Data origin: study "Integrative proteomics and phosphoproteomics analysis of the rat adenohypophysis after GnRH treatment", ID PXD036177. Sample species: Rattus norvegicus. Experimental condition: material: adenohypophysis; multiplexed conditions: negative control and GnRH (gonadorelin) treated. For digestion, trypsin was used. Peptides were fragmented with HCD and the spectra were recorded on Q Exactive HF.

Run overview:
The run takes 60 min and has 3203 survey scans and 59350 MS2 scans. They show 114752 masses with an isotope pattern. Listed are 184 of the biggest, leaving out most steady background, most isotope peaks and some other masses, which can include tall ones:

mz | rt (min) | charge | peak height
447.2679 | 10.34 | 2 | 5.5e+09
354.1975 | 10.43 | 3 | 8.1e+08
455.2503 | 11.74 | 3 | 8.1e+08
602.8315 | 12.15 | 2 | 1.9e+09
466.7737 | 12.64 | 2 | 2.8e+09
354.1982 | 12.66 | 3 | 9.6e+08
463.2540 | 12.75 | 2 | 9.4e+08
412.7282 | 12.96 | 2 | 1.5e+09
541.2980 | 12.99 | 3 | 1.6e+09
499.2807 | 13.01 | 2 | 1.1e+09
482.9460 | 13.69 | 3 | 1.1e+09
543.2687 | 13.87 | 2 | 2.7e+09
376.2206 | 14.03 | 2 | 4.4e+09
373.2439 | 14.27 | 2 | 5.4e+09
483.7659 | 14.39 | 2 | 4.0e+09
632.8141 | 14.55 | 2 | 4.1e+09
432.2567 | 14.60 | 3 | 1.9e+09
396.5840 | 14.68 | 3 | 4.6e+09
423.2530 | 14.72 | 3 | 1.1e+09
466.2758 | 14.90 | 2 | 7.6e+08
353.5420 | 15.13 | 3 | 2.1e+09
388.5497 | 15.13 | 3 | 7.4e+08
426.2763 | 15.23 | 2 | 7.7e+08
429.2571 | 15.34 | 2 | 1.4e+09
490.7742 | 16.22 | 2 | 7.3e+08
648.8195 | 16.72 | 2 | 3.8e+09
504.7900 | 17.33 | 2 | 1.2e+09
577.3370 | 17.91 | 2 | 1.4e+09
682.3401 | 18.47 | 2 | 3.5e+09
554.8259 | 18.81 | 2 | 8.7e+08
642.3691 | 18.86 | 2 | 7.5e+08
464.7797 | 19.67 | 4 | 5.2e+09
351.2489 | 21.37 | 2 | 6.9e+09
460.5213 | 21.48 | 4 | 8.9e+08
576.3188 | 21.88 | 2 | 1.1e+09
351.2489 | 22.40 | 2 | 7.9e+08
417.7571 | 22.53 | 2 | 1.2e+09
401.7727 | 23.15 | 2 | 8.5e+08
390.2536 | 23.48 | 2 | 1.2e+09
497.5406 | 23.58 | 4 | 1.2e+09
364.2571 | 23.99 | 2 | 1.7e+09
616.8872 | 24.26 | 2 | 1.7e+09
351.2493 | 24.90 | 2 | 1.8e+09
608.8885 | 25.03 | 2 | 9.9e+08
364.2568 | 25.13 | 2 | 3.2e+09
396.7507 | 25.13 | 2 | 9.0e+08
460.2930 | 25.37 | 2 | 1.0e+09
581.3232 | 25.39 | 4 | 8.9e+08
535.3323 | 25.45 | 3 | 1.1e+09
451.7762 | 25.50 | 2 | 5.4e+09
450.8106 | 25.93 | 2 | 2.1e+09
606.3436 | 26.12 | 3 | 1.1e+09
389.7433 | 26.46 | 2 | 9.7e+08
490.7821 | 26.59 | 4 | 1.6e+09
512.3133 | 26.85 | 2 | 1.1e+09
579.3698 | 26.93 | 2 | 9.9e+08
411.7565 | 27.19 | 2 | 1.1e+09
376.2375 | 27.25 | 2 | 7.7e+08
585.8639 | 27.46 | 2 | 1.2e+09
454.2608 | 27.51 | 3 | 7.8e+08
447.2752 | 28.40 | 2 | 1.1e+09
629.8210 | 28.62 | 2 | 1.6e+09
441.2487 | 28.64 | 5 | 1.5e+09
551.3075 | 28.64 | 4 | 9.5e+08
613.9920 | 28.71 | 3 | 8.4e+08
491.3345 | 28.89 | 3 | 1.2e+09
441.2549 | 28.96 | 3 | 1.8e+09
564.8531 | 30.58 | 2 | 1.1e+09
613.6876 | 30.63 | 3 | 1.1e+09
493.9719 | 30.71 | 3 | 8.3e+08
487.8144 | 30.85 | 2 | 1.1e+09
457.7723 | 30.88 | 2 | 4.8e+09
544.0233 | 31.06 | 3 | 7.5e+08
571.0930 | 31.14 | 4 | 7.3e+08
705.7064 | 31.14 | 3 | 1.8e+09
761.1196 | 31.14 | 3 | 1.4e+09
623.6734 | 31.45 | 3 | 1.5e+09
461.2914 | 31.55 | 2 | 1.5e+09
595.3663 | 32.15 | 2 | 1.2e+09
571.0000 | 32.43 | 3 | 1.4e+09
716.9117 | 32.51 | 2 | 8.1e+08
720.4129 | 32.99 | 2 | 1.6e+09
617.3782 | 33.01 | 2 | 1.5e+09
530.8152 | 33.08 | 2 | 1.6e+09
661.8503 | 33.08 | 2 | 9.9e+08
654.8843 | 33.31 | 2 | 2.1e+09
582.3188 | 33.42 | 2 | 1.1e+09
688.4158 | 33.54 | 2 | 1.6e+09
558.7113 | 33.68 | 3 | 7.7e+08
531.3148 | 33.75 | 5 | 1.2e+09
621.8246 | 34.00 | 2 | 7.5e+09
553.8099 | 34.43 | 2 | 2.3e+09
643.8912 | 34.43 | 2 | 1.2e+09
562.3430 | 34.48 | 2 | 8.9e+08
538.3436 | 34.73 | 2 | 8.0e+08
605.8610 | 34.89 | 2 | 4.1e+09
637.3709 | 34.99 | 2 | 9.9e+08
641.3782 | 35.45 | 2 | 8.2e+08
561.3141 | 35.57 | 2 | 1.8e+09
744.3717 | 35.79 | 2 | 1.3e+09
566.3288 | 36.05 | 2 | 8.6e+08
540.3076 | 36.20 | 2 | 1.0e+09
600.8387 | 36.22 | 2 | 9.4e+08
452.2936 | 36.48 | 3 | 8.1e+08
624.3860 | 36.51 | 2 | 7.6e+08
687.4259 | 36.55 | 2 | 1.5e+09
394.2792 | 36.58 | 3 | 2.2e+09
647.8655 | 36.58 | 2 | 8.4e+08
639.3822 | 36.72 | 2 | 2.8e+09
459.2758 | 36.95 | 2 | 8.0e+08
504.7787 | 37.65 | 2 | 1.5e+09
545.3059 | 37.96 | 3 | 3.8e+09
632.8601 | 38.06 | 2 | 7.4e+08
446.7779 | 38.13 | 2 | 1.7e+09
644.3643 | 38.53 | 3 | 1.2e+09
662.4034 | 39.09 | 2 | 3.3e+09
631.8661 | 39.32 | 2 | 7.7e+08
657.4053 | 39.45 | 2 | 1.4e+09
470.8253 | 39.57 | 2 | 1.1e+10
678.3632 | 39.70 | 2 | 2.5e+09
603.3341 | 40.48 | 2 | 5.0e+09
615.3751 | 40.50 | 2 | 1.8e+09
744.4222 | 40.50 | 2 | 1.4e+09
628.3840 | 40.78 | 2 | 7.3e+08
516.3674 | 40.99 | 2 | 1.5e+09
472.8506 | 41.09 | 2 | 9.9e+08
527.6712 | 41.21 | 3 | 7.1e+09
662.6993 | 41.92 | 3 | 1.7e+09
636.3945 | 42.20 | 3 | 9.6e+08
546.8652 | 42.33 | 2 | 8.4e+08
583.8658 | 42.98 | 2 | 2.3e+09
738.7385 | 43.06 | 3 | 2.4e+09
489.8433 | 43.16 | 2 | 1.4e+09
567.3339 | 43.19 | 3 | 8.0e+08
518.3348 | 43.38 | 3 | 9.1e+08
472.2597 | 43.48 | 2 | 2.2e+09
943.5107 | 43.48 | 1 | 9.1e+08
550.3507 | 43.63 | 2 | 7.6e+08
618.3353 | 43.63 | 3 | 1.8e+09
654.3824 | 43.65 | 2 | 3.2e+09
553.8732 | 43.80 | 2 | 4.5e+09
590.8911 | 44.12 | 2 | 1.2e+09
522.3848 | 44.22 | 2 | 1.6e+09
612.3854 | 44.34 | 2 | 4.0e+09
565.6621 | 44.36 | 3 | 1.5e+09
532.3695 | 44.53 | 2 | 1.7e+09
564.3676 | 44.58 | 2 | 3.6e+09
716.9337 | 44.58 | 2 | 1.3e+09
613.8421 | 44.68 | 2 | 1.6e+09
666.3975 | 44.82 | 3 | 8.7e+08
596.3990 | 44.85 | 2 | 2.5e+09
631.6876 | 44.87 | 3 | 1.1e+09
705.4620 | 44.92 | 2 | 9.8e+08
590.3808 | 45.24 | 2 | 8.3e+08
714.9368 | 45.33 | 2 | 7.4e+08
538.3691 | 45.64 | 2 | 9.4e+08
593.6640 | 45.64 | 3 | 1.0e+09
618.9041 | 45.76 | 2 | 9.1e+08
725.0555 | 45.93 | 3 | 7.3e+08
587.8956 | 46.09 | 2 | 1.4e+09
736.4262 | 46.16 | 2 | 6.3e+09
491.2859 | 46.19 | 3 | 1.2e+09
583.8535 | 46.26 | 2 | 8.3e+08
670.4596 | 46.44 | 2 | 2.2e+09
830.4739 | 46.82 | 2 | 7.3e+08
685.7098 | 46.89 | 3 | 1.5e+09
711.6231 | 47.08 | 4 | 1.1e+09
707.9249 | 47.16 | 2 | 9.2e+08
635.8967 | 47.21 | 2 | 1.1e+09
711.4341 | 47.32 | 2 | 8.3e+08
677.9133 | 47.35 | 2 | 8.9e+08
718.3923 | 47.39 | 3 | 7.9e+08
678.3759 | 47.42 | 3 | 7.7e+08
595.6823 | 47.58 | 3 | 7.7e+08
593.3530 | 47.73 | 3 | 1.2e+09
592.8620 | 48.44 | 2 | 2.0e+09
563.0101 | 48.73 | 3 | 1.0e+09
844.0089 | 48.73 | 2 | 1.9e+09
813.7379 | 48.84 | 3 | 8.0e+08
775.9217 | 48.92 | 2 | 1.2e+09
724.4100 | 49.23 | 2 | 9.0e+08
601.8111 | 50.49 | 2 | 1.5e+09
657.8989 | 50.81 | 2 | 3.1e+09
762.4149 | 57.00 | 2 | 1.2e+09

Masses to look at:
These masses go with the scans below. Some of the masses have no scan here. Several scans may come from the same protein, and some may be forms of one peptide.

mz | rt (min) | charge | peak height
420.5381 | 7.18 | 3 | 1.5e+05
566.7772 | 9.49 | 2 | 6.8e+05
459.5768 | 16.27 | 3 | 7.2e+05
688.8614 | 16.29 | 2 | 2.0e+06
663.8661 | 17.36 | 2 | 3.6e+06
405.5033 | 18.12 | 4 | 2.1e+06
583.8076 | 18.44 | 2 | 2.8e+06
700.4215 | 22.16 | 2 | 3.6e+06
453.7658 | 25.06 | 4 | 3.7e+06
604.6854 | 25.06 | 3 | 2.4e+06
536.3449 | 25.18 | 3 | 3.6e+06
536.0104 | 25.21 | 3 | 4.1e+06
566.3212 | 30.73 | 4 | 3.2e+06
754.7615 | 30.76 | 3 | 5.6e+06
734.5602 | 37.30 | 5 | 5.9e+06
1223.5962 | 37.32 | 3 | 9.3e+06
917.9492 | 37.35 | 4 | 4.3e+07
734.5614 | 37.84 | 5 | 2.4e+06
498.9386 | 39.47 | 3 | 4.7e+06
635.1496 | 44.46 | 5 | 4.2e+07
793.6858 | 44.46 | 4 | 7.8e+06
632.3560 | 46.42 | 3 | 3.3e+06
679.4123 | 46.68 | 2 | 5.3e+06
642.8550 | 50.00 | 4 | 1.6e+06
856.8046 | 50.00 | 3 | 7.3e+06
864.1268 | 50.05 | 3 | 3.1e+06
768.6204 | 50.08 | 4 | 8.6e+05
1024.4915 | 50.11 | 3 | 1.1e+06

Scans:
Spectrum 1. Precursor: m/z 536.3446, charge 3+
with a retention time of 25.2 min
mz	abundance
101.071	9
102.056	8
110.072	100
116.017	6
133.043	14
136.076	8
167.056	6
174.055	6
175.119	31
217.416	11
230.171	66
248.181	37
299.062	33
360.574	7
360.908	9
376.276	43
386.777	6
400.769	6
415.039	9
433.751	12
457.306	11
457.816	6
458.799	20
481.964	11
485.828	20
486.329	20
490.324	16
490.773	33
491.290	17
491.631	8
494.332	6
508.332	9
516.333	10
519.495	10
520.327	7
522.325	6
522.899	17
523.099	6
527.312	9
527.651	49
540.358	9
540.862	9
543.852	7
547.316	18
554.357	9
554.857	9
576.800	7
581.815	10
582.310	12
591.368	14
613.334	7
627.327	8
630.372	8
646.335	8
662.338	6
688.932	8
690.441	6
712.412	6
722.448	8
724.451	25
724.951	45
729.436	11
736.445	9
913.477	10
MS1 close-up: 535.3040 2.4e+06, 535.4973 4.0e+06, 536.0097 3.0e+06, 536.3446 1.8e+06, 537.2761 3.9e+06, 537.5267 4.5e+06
Assigned peaks: y1 +K(tmt) = 376.276, y3 +GS = 520.327, y4 +A = 591.368, y5 +V = 690.441, b4^2 = 458.799, b5^2 +V = 508.332, b6^2 +A = 543.852, Imm-E = 102.056, whole tag = 230.171
Best hit: (tmt)-LK(tmt)SEVAGSK(tmt) with an M+1 precursor
Match confidence: 55%
Source protein: A-kinase anchor protein SPHKAP (Sphkap, P0C6C0), if the peptide is right

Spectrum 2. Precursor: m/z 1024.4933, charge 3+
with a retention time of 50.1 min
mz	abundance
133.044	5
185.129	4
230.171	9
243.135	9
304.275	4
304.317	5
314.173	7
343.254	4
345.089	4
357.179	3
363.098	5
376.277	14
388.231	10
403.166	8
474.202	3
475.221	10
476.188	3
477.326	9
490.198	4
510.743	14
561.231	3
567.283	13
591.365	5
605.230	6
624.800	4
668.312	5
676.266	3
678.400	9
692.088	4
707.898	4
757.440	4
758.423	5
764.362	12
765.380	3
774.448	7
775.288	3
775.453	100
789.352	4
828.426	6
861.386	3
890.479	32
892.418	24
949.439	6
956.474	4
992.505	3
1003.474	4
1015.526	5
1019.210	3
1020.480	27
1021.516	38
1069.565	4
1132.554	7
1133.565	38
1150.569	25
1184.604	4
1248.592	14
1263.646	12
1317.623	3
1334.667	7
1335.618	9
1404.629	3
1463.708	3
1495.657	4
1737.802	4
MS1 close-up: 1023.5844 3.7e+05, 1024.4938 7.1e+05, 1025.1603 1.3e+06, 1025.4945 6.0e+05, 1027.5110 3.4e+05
Assigned peaks: y1 +K(tmt) = 376.277, y2 +T = 477.326, y3 +N = 591.365, y4 +S = 678.400, y5 +P = 775.453, y5^2 = 388.231, y6 +D = 890.479, y7 +M = 1021.516, y8 +E = 1150.569, y9 +L = 1263.646, y10 +A = 1334.667, y11 +E = 1463.708, b4 = 764.362, b5 +Q = 892.418, b6 +G = 949.439, b7 +A = 1020.480, b8 +I = 1133.565, b9 +D = 1248.592, b10 +S = 1335.618, b11 +C(cam) = 1495.657, b13 +LE = 1737.802, y5-18 = 757.440, y5-17 = 758.423, y8-18 = 1132.554, b5-64 = 828.426, b8-64 = 1069.565, b10-18 = 1317.623, int AI = 185.129, int LE = 243.135, int LEA = 314.173, int DSC(cam)-18 = 345.089, int GAID = 357.179, int DSC(cam) = 363.098, int C(cam)LE = 403.166, int C(cam)LEA = 474.202, int SC(cam)LE = 490.198, Imm-C(cam) = 133.044, whole tag = 230.171
Best hit: (tmt)-M(ox)SNWQGAIDSC(cam)LEALEMDPSNTK(tmt)
Match confidence: 99%
Source protein: Peptidyl-prolyl cis-trans isomerase D (Ppid, Q6DGG0)

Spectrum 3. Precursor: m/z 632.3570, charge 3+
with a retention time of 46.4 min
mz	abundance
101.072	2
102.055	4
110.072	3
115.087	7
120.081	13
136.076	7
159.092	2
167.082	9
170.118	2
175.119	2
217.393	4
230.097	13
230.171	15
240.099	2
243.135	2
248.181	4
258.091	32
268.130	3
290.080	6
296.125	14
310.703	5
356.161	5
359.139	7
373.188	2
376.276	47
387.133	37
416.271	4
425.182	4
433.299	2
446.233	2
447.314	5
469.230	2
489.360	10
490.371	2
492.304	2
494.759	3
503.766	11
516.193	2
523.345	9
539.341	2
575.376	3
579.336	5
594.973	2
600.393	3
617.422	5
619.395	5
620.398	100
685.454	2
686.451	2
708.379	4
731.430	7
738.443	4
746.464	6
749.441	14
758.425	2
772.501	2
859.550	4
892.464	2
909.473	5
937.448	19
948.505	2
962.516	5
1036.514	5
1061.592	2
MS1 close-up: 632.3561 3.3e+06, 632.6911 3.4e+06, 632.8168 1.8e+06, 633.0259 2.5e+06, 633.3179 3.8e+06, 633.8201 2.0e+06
Assigned peaks: y1 +K(tmt) = 376.276, y2 +L = 489.360, y3 +Q = 617.422, y4 +E = 746.464, y5 +L = 859.550, b2 +(tmt)-SV = 416.271, b3 +Y = 579.336, b4 +E = 708.379, b6 +ND = 937.448, b7 +V = 1036.514, y3-17 = 600.393, Imm-Q = 101.072, Imm-E = 102.055, Imm-Y = 136.076, whole tag = 230.171
Best hit: (tmt)-SVYENDVLEQLK(tmt)
Match confidence: 99%
Source protein: Regulation of nuclear pre-mRNA domain-containing protein 1A (RGD1307374_predicted, A6J2K6)

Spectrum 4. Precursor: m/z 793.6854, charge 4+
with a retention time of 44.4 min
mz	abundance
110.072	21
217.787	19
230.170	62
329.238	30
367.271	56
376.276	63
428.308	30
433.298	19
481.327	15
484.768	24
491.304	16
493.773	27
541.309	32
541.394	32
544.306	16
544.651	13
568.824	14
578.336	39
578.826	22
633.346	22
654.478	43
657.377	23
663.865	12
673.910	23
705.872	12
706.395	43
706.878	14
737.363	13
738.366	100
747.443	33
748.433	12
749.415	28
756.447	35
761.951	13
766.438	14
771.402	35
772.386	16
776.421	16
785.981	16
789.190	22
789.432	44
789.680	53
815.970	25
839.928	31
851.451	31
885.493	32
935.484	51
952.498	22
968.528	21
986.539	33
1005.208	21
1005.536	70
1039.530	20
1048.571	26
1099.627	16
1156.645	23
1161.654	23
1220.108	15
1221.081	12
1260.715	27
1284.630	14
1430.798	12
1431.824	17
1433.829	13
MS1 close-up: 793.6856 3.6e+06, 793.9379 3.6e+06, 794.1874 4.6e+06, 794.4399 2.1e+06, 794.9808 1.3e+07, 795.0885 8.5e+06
Assigned peaks: y1 +K(tmt) = 376.276, y2^2 +K(tmt) = 367.271, y4^2 +LD = 481.327, y7^2 +QQE = 673.910, y8^2 +F = 747.443, y9^2 +H = 815.970, b5^2 = 568.824, b6^2 +E = 633.346, b7^2 +F = 706.878, b8^2 +E = 771.402, b9^2 +H = 839.928, b15^2 = 1220.108, precursor-18^4 = 789.190, precursor-17^4 = 789.432, Imm-H = 110.072, whole tag = 230.170, precursor-17^4 13C = 789.680
Best hit: (tmt)-EK(tmt)YQEEFEHFQQELDK(tmt)K(tmt)
Match confidence: 99%
Source protein: Protein ERGIC-53 (Lman1, Q62902)

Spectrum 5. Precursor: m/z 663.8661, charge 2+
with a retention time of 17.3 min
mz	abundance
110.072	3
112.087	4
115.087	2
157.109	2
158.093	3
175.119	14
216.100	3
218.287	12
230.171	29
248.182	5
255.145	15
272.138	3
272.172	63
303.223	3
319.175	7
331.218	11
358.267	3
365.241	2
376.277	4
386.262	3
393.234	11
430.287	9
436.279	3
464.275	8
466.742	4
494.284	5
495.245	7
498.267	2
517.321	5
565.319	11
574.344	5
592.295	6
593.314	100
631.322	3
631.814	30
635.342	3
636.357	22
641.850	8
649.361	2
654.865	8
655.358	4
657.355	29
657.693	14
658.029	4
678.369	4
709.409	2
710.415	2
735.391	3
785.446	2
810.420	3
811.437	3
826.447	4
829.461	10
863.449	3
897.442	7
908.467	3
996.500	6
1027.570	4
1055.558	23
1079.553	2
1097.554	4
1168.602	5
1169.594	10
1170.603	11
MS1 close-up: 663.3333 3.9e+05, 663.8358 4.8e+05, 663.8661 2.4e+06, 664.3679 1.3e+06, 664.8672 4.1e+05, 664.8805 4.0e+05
Assigned peaks: y1 +R = 175.119, y2 +P = 272.172, y4 +PE = 498.267, y9 = 897.442, b1 +(tmt)-T = 331.218, b2 +V = 430.287, b3 +S = 517.321, b4 +G = 574.344, b7 +PGT = 829.461, b9 +PE = 1055.558, y1-18 = 157.109, y1-17 = 158.093, y2-17 = 255.145, a1 = 303.223, precursor-18^2 = 654.865, Imm-R-17 = 112.087, whole tag = 230.171
Best hit: (tmt)-TVSGPGTPEPR
Match confidence: 99%
Source protein: Protein unc-45 homolog A (Unc45a, Q32PZ3)

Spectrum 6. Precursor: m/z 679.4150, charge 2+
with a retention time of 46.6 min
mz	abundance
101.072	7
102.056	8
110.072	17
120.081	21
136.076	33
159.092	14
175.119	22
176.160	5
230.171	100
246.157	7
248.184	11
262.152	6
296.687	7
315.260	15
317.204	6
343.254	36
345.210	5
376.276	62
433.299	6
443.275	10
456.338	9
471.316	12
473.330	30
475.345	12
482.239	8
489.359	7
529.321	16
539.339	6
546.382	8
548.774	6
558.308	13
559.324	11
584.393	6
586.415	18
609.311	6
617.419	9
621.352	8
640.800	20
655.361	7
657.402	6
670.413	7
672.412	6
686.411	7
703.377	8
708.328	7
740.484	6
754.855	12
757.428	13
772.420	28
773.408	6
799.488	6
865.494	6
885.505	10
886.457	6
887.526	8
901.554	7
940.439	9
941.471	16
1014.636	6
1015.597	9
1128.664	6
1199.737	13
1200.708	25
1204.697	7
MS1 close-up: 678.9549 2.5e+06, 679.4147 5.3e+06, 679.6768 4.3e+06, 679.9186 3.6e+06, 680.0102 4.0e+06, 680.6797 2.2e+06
Assigned peaks: y1 +K(tmt) = 376.276, y2 +P = 473.330, y3 +L = 586.415, y5 +WD = 887.526, y6 +Q = 1015.597, b1 +(tmt)-L = 343.254, b2 +Q = 471.316, b3 +W = 657.402, b4 +D = 772.420, b5 +L = 885.505, a1 = 315.260, precursor-18^2 = 670.413, Imm-Q = 101.072, Imm-W = 159.092, whole tag = 230.171
Best hit: (tmt)-LQWDLPK(tmt)
Match confidence: 98%
Source protein: Palmitoyl thioesterase CPT1C (Cpt1c, F1LN46)

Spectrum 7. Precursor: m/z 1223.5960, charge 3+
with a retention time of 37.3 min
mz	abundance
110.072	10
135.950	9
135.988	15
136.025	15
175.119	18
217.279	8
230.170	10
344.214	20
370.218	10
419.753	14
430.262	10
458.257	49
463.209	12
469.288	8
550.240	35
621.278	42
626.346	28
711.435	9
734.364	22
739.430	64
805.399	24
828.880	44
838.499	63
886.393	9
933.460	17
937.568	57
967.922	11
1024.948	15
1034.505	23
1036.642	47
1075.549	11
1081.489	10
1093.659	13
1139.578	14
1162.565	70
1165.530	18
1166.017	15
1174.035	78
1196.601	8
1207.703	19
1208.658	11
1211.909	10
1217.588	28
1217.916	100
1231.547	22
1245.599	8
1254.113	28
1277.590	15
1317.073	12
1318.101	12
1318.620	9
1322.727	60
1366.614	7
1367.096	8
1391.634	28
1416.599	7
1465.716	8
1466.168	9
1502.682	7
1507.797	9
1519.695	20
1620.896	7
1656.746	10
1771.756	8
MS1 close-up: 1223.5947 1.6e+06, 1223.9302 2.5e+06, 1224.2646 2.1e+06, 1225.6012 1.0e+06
Assigned peaks: y1 +R = 175.119, y3 +C(cam)Q = 463.209, y4 +S = 550.240, y5 +A = 621.278, y6 +L = 734.364, y7 +A = 805.399, y8 +Q = 933.460, y9 +T = 1034.505, y11 +GA = 1162.565, y12 +D = 1277.590, y13 +N = 1391.634, y14 +Q = 1519.695, y15 +H = 1656.746, y15^2 = 828.880, y16^2 +D = 886.393, y17^2 +Y = 967.922, y18^2 +N = 1024.948, y19^2 +I = 1081.489, y21^2 +GQ = 1174.035, y22^2 +N(deam) = 1231.547, y24^2 +GN = 1317.073, y25^2 +V = 1366.614, b1 +(tmt)-N = 344.214, b2 +N = 458.257, b4 +PA = 626.346, b5 +I = 739.430, b6 +V = 838.499, b7 +V = 937.568, b8 +V = 1036.642, b9 +G = 1093.659, b10 +N = 1207.703, b11 +N(deam) = 1322.727, b13 +GQ = 1507.797, b14 +I = 1620.896, b18^2 = 1075.549, b19^2 +Q = 1139.578, b20^2 +N = 1196.601, b21^2 +D = 1254.113, b21-17^2 = 1245.599, a2 = 430.262, a5 = 711.435, precursor-18^3 = 1217.588, precursor-17^3 = 1217.916, Imm-H = 110.072, whole tag = 230.170
Best hit: (tmt)-NNPAIVVVGNN(deam)GQINYDHQNDGATQALASC(cam)QR
Match confidence: 99%
Source protein: Protein ERGIC-53 (Lman1, Q62902)

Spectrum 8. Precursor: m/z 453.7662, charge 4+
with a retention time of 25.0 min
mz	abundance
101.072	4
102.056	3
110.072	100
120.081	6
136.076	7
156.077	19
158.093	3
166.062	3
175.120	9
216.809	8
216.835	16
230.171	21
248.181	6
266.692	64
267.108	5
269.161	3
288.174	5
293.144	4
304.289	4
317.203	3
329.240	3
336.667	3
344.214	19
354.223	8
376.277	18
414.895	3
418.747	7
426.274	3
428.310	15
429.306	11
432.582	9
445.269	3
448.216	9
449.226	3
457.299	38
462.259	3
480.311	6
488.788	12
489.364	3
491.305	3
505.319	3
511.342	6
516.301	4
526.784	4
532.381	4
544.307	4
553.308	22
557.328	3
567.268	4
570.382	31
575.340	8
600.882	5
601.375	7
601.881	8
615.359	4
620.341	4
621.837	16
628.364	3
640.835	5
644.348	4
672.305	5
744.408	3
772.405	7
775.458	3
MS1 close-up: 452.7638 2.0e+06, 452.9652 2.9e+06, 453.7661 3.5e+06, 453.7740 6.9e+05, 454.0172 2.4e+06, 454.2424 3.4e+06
Assigned peaks: y1 +R = 175.120, y2 +K(tmt) = 532.381, y2^2 = 266.692, y5^2 +EID = 445.269, y6^2 +S = 488.788, y7^2 +E = 553.308, y8^2 +H = 621.837, y8^3 = 414.895, b1 +(tmt)-N = 344.214, b2 +I = 457.299, b3 +L = 570.382, b4^2 +H = 354.223, b5^2 +E = 418.747, b6^2 +S = 462.259, b7^2 +E = 526.784, b9^2 +ID = 640.835, y1-17 = 158.093, y7-18^2 = 544.307, a2 = 429.306, int HE = 267.108, Imm-E = 102.056, Imm-H = 110.072, whole tag = 230.171
Best hit: (tmt)-NILHESEIDK(tmt)R
Match confidence: 99%
Source protein: Pre-mRNA-splicing factor CWC22 homolog (Cwc22, A6HMK0)

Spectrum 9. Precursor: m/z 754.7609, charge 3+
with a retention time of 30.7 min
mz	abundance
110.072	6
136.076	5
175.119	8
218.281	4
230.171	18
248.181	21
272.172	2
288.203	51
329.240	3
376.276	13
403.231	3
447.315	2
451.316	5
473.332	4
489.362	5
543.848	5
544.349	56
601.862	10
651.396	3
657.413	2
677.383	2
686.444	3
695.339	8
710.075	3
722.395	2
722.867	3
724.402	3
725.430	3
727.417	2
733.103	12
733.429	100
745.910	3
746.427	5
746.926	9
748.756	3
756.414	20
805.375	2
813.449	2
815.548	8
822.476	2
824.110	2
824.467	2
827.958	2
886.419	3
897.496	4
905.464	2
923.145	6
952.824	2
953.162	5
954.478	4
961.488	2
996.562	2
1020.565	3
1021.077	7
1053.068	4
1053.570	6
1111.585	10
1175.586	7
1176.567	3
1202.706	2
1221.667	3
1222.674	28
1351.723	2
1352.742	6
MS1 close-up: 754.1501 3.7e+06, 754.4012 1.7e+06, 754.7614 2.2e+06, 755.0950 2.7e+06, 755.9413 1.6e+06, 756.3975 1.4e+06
Assigned peaks: y1 +K(tmt) = 376.276, y2 +A = 447.315, y4^2 +K(tmt)P = 451.316, y6^2 +GE = 544.349, y7 +N(deam) = 1202.706, y7^2 = 601.862, y8^2 +V = 651.396, y11^2 +NVE = 822.476, b6 = 961.488, b8 +VN(deam) = 1175.586, b6-64 = 897.496, b7-64 = 996.562, b8-64 = 1111.585, precursor-64^3 = 733.429, precursor-18^3 = 748.756, whole tag = 230.171
Best hit: (tmt)-M(ox)LENVEVN(deam)GEK(tmt)PAK(tmt)
Match confidence: 99%
Source protein: Peptidyl-prolyl cis-trans isomerase D (Ppid, Q6DGG0)

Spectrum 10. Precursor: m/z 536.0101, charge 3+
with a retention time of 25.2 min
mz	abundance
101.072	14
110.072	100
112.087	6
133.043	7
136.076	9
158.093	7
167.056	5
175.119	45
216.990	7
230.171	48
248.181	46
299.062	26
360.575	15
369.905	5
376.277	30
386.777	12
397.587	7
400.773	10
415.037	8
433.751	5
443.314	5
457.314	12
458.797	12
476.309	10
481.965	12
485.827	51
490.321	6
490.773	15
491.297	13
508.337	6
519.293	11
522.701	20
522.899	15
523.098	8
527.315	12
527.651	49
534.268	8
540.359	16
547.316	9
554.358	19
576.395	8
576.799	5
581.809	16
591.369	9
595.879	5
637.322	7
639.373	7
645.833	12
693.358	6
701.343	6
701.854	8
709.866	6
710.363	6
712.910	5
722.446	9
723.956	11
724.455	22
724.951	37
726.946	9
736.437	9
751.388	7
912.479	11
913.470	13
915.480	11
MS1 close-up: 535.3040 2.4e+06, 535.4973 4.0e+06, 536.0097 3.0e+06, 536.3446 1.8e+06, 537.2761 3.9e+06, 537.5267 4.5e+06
Assigned peaks: nothing assigned
Best hit: unidentified

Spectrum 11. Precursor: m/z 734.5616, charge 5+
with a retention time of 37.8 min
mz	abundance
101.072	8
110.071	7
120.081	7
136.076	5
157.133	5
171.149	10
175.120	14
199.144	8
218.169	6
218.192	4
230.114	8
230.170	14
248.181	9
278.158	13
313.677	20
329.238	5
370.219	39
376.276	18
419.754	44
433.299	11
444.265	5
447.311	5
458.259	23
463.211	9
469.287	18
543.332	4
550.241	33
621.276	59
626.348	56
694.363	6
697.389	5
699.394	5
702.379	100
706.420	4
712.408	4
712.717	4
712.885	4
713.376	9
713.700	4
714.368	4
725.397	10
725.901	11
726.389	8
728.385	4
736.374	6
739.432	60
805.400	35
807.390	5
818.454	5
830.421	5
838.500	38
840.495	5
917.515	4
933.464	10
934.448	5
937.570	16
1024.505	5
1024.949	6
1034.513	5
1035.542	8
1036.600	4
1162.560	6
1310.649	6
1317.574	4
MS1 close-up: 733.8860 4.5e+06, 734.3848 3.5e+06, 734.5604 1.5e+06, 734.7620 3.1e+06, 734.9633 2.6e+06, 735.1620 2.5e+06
The same neutral mass as scan 7, at another charge. Shared peaks include that scan's y3, y4, y5, y7, y8, y9, y11 and y18^2.
Assigned peaks: y1 +R = 175.120, y3 +C(cam)Q = 463.211, y4 +S = 550.241, y5 +A = 621.276, y7 +AL = 805.400, y8 +Q = 933.464, y9 +T = 1034.513, y11 +GA = 1162.560, y18^2 = 1024.949, b2 +(tmt)-NN = 458.259, b4 +PA = 626.348, b5 +I = 739.432, b6 +V = 838.500, b7 +V = 937.570, int VV-28 = 171.149, int VV = 199.144, int TQ = 230.114, Imm-Q = 101.072, Imm-H = 110.071, Imm-Y = 136.076, whole tag = 230.170
Best hit: (tmt)-NNPAIVVVGNN(deam)GQINYDHQNDGATQALASC(cam)QR
Match confidence: 65%
Competing matches: (tmt)-NNPAIVVVGN(deam)NGQINYDHQNDGATQALASC(cam)QR (15%)
The fragments leave the site open.
Source protein: Protein ERGIC-53 (Lman1, Q62902), if the peptide is right

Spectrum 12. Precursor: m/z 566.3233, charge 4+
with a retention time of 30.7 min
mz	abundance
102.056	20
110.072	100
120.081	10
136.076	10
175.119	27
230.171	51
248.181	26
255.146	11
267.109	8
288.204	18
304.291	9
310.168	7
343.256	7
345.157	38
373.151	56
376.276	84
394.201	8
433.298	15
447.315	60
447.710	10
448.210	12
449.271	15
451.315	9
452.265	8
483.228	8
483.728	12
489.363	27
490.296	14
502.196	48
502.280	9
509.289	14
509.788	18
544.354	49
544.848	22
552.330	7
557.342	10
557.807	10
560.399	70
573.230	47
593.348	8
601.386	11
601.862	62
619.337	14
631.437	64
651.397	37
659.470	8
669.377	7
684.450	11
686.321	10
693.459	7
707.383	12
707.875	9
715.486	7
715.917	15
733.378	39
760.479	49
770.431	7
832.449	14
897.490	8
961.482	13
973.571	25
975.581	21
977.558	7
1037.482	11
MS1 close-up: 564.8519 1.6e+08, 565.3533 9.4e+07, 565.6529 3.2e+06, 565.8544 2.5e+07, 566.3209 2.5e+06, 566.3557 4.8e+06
Same neutral mass as scan 9, in a different charge state and at about the same time. The peaks in common include scan 9's b6, y1, y2, y4^2, y6^2, y7^2 and y8^2.
Assigned peaks: y1 +K(tmt) = 376.276, y2 +A = 447.315, y4^2 +K(tmt)P = 451.315, y6^2 +GE = 544.354, y7^2 +N(deam) = 601.862, y8^2 +V = 651.397, y9^2 +E = 715.917, b2 +(tmt)-M(ox)L = 490.296, b3 +E = 619.337, b4 +N = 733.378, b5 +V = 832.449, b6 +E = 961.482, y7-17^2 = 593.348, b4-64 = 669.377, b6-64 = 897.490, Imm-E = 102.056, whole tag = 230.171
Best hit: (tmt)-M(ox)LENVEVN(deam)GEK(tmt)PAK(tmt)
Match confidence: 95%
Source protein: Peptidyl-prolyl cis-trans isomerase D (Ppid, Q6DGG0)

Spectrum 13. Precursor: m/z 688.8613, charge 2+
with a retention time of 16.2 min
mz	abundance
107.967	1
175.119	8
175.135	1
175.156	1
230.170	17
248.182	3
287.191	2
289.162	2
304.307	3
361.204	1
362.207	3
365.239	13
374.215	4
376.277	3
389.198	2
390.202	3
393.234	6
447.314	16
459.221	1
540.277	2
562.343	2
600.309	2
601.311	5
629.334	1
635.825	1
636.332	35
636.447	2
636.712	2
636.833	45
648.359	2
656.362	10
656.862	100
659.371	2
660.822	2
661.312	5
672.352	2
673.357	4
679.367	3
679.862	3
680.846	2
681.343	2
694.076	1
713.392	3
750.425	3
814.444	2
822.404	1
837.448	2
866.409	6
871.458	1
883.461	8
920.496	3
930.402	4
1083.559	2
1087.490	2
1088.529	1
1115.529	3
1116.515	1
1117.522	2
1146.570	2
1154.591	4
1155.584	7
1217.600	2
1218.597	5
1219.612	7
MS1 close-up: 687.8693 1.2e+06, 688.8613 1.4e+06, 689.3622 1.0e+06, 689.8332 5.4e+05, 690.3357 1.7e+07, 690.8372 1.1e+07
Assigned peaks: y1 +K(tmt) = 376.277, y2 +A = 447.314, y3 +D = 562.343, y5 +ST = 750.425, y6 +S = 837.448, b1 +(tmt)-Y = 393.234, b2 +M(ox) = 540.277, b6 = 930.402, y7-64 = 920.496, b6-64 = 866.409, a1 = 365.239, precursor-64^2 = 656.862, precursor-18^2 = 679.862, whole tag = 230.170
Best hit: (tmt)-YM(ox)SSTDAK(tmt)
Match confidence: 90%
Source protein: Protein unc-45 homolog A (Unc45a, Q32PZ3)

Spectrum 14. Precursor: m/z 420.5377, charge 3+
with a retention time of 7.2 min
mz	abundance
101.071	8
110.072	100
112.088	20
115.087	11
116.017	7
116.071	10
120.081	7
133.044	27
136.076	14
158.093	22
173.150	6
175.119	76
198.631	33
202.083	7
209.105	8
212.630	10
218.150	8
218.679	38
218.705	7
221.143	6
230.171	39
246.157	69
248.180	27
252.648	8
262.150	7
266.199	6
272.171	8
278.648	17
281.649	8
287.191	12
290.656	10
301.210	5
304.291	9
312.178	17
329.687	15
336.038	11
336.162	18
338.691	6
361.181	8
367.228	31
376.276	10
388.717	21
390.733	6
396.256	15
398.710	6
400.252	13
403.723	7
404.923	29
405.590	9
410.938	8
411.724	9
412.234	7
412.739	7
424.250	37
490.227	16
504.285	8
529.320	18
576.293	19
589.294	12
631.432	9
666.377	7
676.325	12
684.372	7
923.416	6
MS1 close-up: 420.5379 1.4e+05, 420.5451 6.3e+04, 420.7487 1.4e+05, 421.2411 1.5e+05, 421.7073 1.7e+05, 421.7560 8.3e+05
Assigned peaks: y1 +R = 175.119, y2 +A = 246.157, y3 +D = 361.181, y4 +E = 490.227, y5 +V = 589.294, y6 +S = 676.325, b1 +(tmt)-G = 287.191, b2 +H = 424.250, b2^2 = 212.630, b4^2 +C(cam)S = 336.162, y1-17 = 158.093, a2 = 396.256, Imm-H = 110.072, Imm-R-17 = 112.088, Imm-C(cam) = 133.044, whole tag = 230.171
Best hit: (tmt)-GHC(cam)SVEDAR
Match confidence: 99%
Source protein: Interferon stimulated exonuclease gene 20 (Isg20, A0A0G2KA38)

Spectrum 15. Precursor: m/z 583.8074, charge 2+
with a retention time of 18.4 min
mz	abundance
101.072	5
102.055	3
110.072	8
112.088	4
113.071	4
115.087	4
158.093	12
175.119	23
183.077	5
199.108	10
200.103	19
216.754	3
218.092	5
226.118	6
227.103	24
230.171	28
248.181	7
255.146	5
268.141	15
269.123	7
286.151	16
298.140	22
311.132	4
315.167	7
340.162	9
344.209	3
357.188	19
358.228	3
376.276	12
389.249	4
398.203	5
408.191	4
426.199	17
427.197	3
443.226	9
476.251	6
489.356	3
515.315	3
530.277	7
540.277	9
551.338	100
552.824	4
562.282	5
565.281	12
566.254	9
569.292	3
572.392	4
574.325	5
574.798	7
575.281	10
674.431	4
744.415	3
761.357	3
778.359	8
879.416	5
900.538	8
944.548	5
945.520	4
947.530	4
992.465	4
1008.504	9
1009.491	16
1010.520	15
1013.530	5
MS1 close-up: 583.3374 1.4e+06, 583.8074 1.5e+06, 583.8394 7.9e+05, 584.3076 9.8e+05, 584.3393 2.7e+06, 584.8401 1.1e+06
Assigned peaks: y1 +R = 175.119, y3 +TL = 389.249, b1 +(tmt)-N = 344.209, b3 +SM = 562.282, b5 +SE = 778.359, b6 +T = 879.416, y1-17 = 158.093, precursor-18^2 = 574.798, Imm-E = 102.055, Imm-R-17 = 112.088, whole tag = 230.171
Best hit: (tmt)-NSMSETLR
Match confidence: 90%
Source protein: a variant or close relative of Protein ERGIC-53 (Lman1, Q62902)

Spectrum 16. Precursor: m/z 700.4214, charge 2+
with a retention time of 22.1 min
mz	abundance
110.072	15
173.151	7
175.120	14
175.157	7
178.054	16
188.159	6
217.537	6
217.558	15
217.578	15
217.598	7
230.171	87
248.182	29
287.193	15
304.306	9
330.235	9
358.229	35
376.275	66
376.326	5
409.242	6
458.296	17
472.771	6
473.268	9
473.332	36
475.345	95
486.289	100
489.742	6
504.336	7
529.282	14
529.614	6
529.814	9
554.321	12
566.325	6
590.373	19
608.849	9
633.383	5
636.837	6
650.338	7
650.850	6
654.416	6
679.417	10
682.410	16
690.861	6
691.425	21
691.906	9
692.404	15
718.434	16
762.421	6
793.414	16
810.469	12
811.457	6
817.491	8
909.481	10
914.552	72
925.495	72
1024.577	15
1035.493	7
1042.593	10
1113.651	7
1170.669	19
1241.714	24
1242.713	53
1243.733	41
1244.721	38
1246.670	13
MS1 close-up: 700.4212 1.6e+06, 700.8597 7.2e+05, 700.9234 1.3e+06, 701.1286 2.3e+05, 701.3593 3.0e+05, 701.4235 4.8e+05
Assigned peaks: y1 +K(tmt) = 376.275, y2 +V = 475.345, y3 +D = 590.373, y4 +Q = 718.434, y5 +V = 817.491, y6 +P = 914.552, y8 +AQ = 1113.651, b1 +(tmt)-G = 287.193, b2 +A = 358.229, b3 +Q = 486.289, b5 +PV = 682.410, b6 +Q = 810.469, b7 +D = 925.495, a2 = 330.235, a3 = 458.296, a5 = 654.416, precursor-17^2 = 691.906, whole tag = 230.171, precursor-17^2 13C = 692.404
Best hit: (tmt)-GAQPVQDVK(tmt)
Match confidence: 99%
Source protein: Rab9 effector protein with kelch motifs (Rabepk, Q4V8F4)

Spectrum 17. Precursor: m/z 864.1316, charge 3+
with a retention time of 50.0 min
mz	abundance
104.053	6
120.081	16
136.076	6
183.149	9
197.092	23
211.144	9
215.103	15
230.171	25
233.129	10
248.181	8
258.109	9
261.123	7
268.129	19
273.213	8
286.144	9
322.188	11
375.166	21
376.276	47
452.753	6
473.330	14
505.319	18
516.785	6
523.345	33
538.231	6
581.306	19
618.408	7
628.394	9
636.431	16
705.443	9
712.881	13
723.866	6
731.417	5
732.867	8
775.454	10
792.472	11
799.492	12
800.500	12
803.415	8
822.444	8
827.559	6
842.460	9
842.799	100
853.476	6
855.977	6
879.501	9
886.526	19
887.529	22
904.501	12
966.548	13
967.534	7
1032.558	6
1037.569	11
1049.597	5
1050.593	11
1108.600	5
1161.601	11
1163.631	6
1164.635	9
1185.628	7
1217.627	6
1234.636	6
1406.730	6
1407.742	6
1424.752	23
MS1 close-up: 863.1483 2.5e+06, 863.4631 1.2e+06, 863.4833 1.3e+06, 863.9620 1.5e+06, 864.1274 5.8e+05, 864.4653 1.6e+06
Assigned peaks: y1 +K(tmt) = 376.276, y2 +E = 505.319, y5 +SET = 822.444, y11^2 = 732.867, b5 = 803.415, y11-18^2 = 723.866, precursor-64^3 = 842.799, Imm-M = 104.053, whole tag = 230.171
Best hit: (tmt)-M(ox)ESPIPILPLPTPDSETEK(tmt) plus a sodium ion in place of a proton (+21.982 Da), site not determined
Match confidence: 35%
Source protein: Septin-5 (Septin5, Q9JJM9), if the peptide is right

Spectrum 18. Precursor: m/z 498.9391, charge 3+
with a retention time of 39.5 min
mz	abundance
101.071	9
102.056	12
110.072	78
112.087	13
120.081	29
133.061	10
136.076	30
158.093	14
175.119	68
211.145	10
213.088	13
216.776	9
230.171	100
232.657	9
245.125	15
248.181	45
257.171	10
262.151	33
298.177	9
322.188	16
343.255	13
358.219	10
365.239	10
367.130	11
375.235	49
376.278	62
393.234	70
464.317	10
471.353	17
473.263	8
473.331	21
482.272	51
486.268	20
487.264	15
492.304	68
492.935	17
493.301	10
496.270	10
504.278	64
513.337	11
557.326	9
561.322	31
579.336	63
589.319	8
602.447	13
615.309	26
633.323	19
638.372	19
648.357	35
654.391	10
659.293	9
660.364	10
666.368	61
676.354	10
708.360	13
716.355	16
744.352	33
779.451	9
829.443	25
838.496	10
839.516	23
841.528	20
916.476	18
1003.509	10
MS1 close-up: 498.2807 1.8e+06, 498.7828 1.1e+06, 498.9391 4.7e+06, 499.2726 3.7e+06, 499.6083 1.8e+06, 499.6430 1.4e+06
Assigned peaks: y1 +R = 175.119, y2 +S = 262.151, y3 +I = 375.235, y4 +E = 504.278, y5 +E = 633.323, y6 +T(-h2o) = 716.355, y7 +L = 829.443, y8 +S = 916.476, y9 +S = 1003.509, b1 +(tmt)-Y = 393.234, b2 +V = 492.304, b3 +S = 579.336, b4 +S = 666.368, b5 +L = 779.451, y1-17 = 158.093, y2-17 = 245.125, y4-18 = 486.268, y5-18 = 615.309, b3-18 = 561.322, b4-18 = 648.357, a1 = 365.239, a4 = 638.372, precursor-18^3 = 492.935, int T(-h2o)E = 213.088, Imm-E = 102.056, Imm-R-17 = 112.087, Imm-Y = 136.076, whole tag = 230.171
Best hit: (tmt)-YVSSLT(-h2o)EEISR
Match confidence: 85%
Source protein: Protein ERGIC-53 (Lman1, Q62902)

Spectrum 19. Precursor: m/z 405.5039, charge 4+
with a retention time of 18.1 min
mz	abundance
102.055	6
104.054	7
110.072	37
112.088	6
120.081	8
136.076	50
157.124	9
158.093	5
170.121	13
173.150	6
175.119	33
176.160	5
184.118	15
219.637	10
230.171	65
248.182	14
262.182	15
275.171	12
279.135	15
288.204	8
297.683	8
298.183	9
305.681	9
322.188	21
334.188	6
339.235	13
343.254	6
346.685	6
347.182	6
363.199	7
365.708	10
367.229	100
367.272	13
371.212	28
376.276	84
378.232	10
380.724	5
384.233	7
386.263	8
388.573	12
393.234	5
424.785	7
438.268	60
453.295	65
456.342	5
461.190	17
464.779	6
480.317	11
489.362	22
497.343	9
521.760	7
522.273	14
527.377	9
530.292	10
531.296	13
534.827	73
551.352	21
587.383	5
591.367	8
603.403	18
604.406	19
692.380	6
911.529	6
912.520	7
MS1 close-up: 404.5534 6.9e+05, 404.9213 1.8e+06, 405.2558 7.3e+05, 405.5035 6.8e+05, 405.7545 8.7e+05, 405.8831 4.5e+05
Assigned peaks: y1 +K(tmt) = 376.276, y2^2 +K(tmt) = 367.272, y3^2 +D = 424.785, y4^2 +G = 453.295, y5^2 +Y = 534.827, y6^2 +L = 591.367, b1 +(tmt)-H = 367.229, b1^2 = 184.118, b2 +A = 438.268, b2^2 = 219.637, b3 +L = 551.352, a1 = 339.235, Imm-H = 110.072, Imm-Y = 136.076, whole tag = 230.171
Best hit: (tmt)-HALYGDK(tmt)K(tmt)
Match confidence: 99%
Source protein: Regulation of nuclear pre-mRNA domain-containing protein 1A (RGD1307374_predicted, A6J2K6)

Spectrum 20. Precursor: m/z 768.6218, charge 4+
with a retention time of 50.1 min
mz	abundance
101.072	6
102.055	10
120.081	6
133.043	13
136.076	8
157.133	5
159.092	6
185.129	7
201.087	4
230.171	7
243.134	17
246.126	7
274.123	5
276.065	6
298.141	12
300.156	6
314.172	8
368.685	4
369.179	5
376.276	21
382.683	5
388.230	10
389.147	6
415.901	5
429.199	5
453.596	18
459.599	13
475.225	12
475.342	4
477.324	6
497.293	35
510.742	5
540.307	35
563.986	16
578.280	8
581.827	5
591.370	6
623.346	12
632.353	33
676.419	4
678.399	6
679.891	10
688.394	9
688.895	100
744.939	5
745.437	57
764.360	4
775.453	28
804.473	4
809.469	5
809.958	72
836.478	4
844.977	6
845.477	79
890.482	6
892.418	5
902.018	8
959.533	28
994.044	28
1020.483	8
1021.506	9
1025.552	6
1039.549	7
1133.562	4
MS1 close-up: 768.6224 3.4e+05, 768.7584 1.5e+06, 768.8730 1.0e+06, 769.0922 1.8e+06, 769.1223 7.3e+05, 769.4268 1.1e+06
The same neutral mass as scan 2, in a different charge state and at about the same time. Shared peaks include that scan's b8, y1, y2, y3, y4, y5, y5^2 and y6.
Assigned peaks: y1 +K(tmt) = 376.276, y2 +T = 477.324, y3 +N = 591.370, y4 +S = 678.399, y5 +P = 775.453, y5^2 = 388.230, y6 +D = 890.482, b3 +(tmt)-M(ox)SN = 578.280, b4 +W = 764.360, b5 +Q = 892.418, b7 +GA = 1020.483, b8 +I = 1133.562, Imm-Q = 101.072, Imm-E = 102.055, Imm-C(cam) = 133.043, Imm-W = 159.092, whole tag = 230.171
Best hit: (tmt)-M(ox)SNWQGAIDSC(cam)LEALEMDPSNTK(tmt)
Match confidence: 90%
Source protein: Peptidyl-prolyl cis-trans isomerase D (Ppid, Q6DGG0)

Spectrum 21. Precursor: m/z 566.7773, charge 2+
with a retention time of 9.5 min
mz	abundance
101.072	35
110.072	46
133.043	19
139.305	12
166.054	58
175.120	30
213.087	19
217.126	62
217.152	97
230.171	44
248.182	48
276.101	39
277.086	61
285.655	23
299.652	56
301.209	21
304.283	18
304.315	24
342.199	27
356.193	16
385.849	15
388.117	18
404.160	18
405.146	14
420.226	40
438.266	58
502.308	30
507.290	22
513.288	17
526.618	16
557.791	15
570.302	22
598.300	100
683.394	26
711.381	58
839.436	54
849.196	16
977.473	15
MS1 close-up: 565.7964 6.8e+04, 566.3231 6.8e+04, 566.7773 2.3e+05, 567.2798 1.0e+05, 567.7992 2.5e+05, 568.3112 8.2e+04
Assigned peaks: y1 +M(ox) = 166.054, b1 +(tmt)-A = 301.209, b2 +H = 438.266, b3 +C(cam) = 598.300, b4 +I = 711.381, b4^2 = 356.193, b5 +Q = 839.436, b5^2 = 420.226, y2-18 = 276.101, y2-17 = 277.086, y3-18 = 404.160, y3-17 = 405.146, a3 = 570.302, Imm-Q = 101.072, Imm-H = 110.072, Imm-C(cam) = 133.043, whole tag = 230.171
Best hit: (tmt)-AHC(cam)IQQM(ox)
Match confidence: 99%
Source protein: Septin-5 (Septin5, Q9JJM9)

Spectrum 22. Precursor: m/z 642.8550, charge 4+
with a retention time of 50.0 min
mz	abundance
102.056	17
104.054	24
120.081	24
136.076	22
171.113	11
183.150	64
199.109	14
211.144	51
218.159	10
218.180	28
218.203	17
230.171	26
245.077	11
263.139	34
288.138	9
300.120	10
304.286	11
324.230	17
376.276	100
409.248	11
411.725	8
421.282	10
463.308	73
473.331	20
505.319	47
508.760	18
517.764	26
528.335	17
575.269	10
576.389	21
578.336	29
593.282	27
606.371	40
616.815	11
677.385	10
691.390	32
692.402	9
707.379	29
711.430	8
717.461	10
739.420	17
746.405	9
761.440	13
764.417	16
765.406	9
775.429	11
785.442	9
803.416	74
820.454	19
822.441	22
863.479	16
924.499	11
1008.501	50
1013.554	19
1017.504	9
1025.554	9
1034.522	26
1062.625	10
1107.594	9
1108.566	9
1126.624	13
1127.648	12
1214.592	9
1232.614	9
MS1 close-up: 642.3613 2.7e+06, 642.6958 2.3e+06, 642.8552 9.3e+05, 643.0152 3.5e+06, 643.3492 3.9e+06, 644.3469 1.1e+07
Assigned peaks: y1 +K(tmt) = 376.276, y2 +E = 505.319, y3 +T = 606.371, y5 +SE = 822.441, y5^2 = 411.725, y7 +PD = 1034.522, y7^2 = 517.764, y9 +PT = 1232.614, y9^2 = 616.815, b3 +(tmt)-M(ox)ES = 593.282, b5 +PI = 803.416, b7 +PI = 1013.554, y7-18^2 = 508.760, b3-18 = 575.269, b5-64 = 739.420, int PDS = 300.120, int IPI = 324.230, int PLPT = 409.248, int PIPI = 421.282, Imm-E = 102.056, Imm-M = 104.054, whole tag = 230.171
Best hit: (tmt)-M(ox)ESPIPILPLPTPDSETEK(tmt)
Match confidence: 99%
Source protein: Septin-5 (Septin5, Q9JJM9)
Probable second peptide in the scan: (tmt)-NSVFSVLDEEISK(tmt)/3 at m/z 642.36, with y2 = 463.308, y3 = 576.389, b4 = 677.385, b5 = 764.417, b6 = 863.479

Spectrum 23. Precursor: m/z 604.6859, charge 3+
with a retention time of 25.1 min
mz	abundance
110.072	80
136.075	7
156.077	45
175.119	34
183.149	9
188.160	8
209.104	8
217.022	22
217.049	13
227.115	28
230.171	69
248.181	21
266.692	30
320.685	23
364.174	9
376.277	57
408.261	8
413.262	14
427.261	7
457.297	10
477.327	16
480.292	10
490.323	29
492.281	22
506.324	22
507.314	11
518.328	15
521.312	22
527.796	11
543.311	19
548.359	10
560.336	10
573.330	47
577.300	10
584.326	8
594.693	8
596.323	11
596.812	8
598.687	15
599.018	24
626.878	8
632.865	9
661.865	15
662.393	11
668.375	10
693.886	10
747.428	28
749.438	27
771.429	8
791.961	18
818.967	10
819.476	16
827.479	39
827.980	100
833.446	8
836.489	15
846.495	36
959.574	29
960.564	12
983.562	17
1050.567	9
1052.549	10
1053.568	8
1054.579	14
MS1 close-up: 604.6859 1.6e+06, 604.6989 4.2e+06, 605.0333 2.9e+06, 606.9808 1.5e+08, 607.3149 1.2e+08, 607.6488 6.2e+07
The same neutral mass as scan 8, at another charge and at about the same time. Recurring here: that scan's b2, y1 and y2^2.
Assigned peaks: y1 +R = 175.119, y2^2 +K(tmt) = 266.692, b2 +(tmt)-NI = 457.297, b5 +LHE = 836.489, b7 +SE = 1052.549, b10^2 +IDK(tmt) = 819.476, precursor-18^3 = 598.687, precursor-17^3 = 599.018, Imm-H = 110.072, whole tag = 230.171
Best hit: (tmt)-NILHESEIDK(tmt)R
Match confidence: 90%
Source protein: Pre-mRNA-splicing factor CWC22 homolog (Cwc22, A6HMK0)

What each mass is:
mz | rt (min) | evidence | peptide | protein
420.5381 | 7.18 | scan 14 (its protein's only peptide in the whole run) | (tmt)-GHC(cam)SVEDAR | Isg20 (rests on one peptide)
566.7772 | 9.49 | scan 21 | (tmt)-AHC(cam)IQQM(ox) | Septin5
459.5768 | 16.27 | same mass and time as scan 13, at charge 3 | (tmt)-YM(ox)SSTDAK(tmt) | Unc45a
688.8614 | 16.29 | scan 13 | (tmt)-YM(ox)SSTDAK(tmt) | Unc45a
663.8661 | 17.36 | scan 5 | (tmt)-TVSGPGTPEPR | Unc45a
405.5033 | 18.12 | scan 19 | (tmt)-HALYGDK(tmt)K(tmt) | Regulation of nuclear pre-mRNA domain-containing protein 1A (A6J2K6)
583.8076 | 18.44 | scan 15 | (tmt)-NSMSETLR | a variant or close relative of Lman1
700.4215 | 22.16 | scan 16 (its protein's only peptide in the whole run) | (tmt)-GAQPVQDVK(tmt) | Rabepk (rests on one peptide)
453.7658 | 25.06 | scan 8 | (tmt)-NILHESEIDK(tmt)R | Cwc22
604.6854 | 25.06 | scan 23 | (tmt)-NILHESEIDK(tmt)R | Cwc22
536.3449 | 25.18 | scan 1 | (tmt)-LK(tmt)SEVAGSK(tmt) with an M+1 precursor (uncertain) | Sphkap, if the peptide is right
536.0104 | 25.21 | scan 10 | no label | -
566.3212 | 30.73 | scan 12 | (tmt)-M(ox)LENVEVN(deam)GEK(tmt)PAK(tmt) | Ppid
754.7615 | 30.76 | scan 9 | (tmt)-M(ox)LENVEVN(deam)GEK(tmt)PAK(tmt) | Ppid
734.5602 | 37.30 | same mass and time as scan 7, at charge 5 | (tmt)-NNPAIVVVGNN(deam)GQINYDHQNDGATQALASC(cam)QR | Lman1
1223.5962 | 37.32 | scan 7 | (tmt)-NNPAIVVVGNN(deam)GQINYDHQNDGATQALASC(cam)QR | Lman1
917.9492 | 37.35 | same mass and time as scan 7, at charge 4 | (tmt)-NNPAIVVVGNN(deam)GQINYDHQNDGATQALASC(cam)QR | Lman1
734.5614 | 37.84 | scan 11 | (tmt)-NNPAIVVVGNN(deam)GQINYDHQNDGATQALASC(cam)QR (uncertain) | Lman1, if the peptide is right
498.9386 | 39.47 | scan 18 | (tmt)-YVSSLT(-h2o)EEISR | Lman1
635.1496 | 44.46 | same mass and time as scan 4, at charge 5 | (tmt)-EK(tmt)YQEEFEHFQQELDK(tmt)K(tmt) | Lman1
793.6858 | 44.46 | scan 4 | (tmt)-EK(tmt)YQEEFEHFQQELDK(tmt)K(tmt) | Lman1
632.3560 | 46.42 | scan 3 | (tmt)-SVYENDVLEQLK(tmt) | Regulation of nuclear pre-mRNA domain-containing protein 1A (A6J2K6)
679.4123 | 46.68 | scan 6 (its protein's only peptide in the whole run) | (tmt)-LQWDLPK(tmt) | Cpt1c (rests on one peptide)
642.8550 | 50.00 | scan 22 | (tmt)-M(ox)ESPIPILPLPTPDSETEK(tmt) | Septin5
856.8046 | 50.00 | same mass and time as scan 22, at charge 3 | (tmt)-M(ox)ESPIPILPLPTPDSETEK(tmt) | Septin5
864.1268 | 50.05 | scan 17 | (tmt)-M(ox)ESPIPILPLPTPDSETEK(tmt) with a sodium ion in place of a proton (+21.982 Da) (unlocalised) (only a guess) | Septin5, if the peptide is right
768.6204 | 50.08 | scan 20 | (tmt)-M(ox)SNWQGAIDSC(cam)LEALEMDPSNTK(tmt) | Ppid
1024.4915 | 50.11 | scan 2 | (tmt)-M(ox)SNWQGAIDSC(cam)LEALEMDPSNTK(tmt) | Ppid

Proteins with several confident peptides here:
- Scans 2, 9, 12 and 20: 2 peptides of Peptidyl-prolyl cis-trans isomerase D (Ppid, Q6DGG0). These scans cover residues 161-174 and 286-308 of its 370 residues.
- Scans 3 and 19: 2 peptides of Regulation of nuclear pre-mRNA domain-containing protein 1A (RGD1307374_predicted, A6J2K6). These scans cover residues 220-239 of its 417 residues.
- Scans 4, 7, 15 and 18: 4 peptides of Protein ERGIC-53 (Lman1, Q62902) or of its close relatives. Scan 11 may belong here too.
- Scans 5 and 13: 2 peptides of Protein unc-45 homolog A (Unc45a, Q32PZ3). These scans cover residues 2-12 and 145-152 of its 944 residues.
- Scans 21 and 22: 2 peptides of Septin-5 (Septin5, Q9JJM9). These scans cover residues 309-315 and 325-343 of its 369 residues. Scan 17 may belong here too.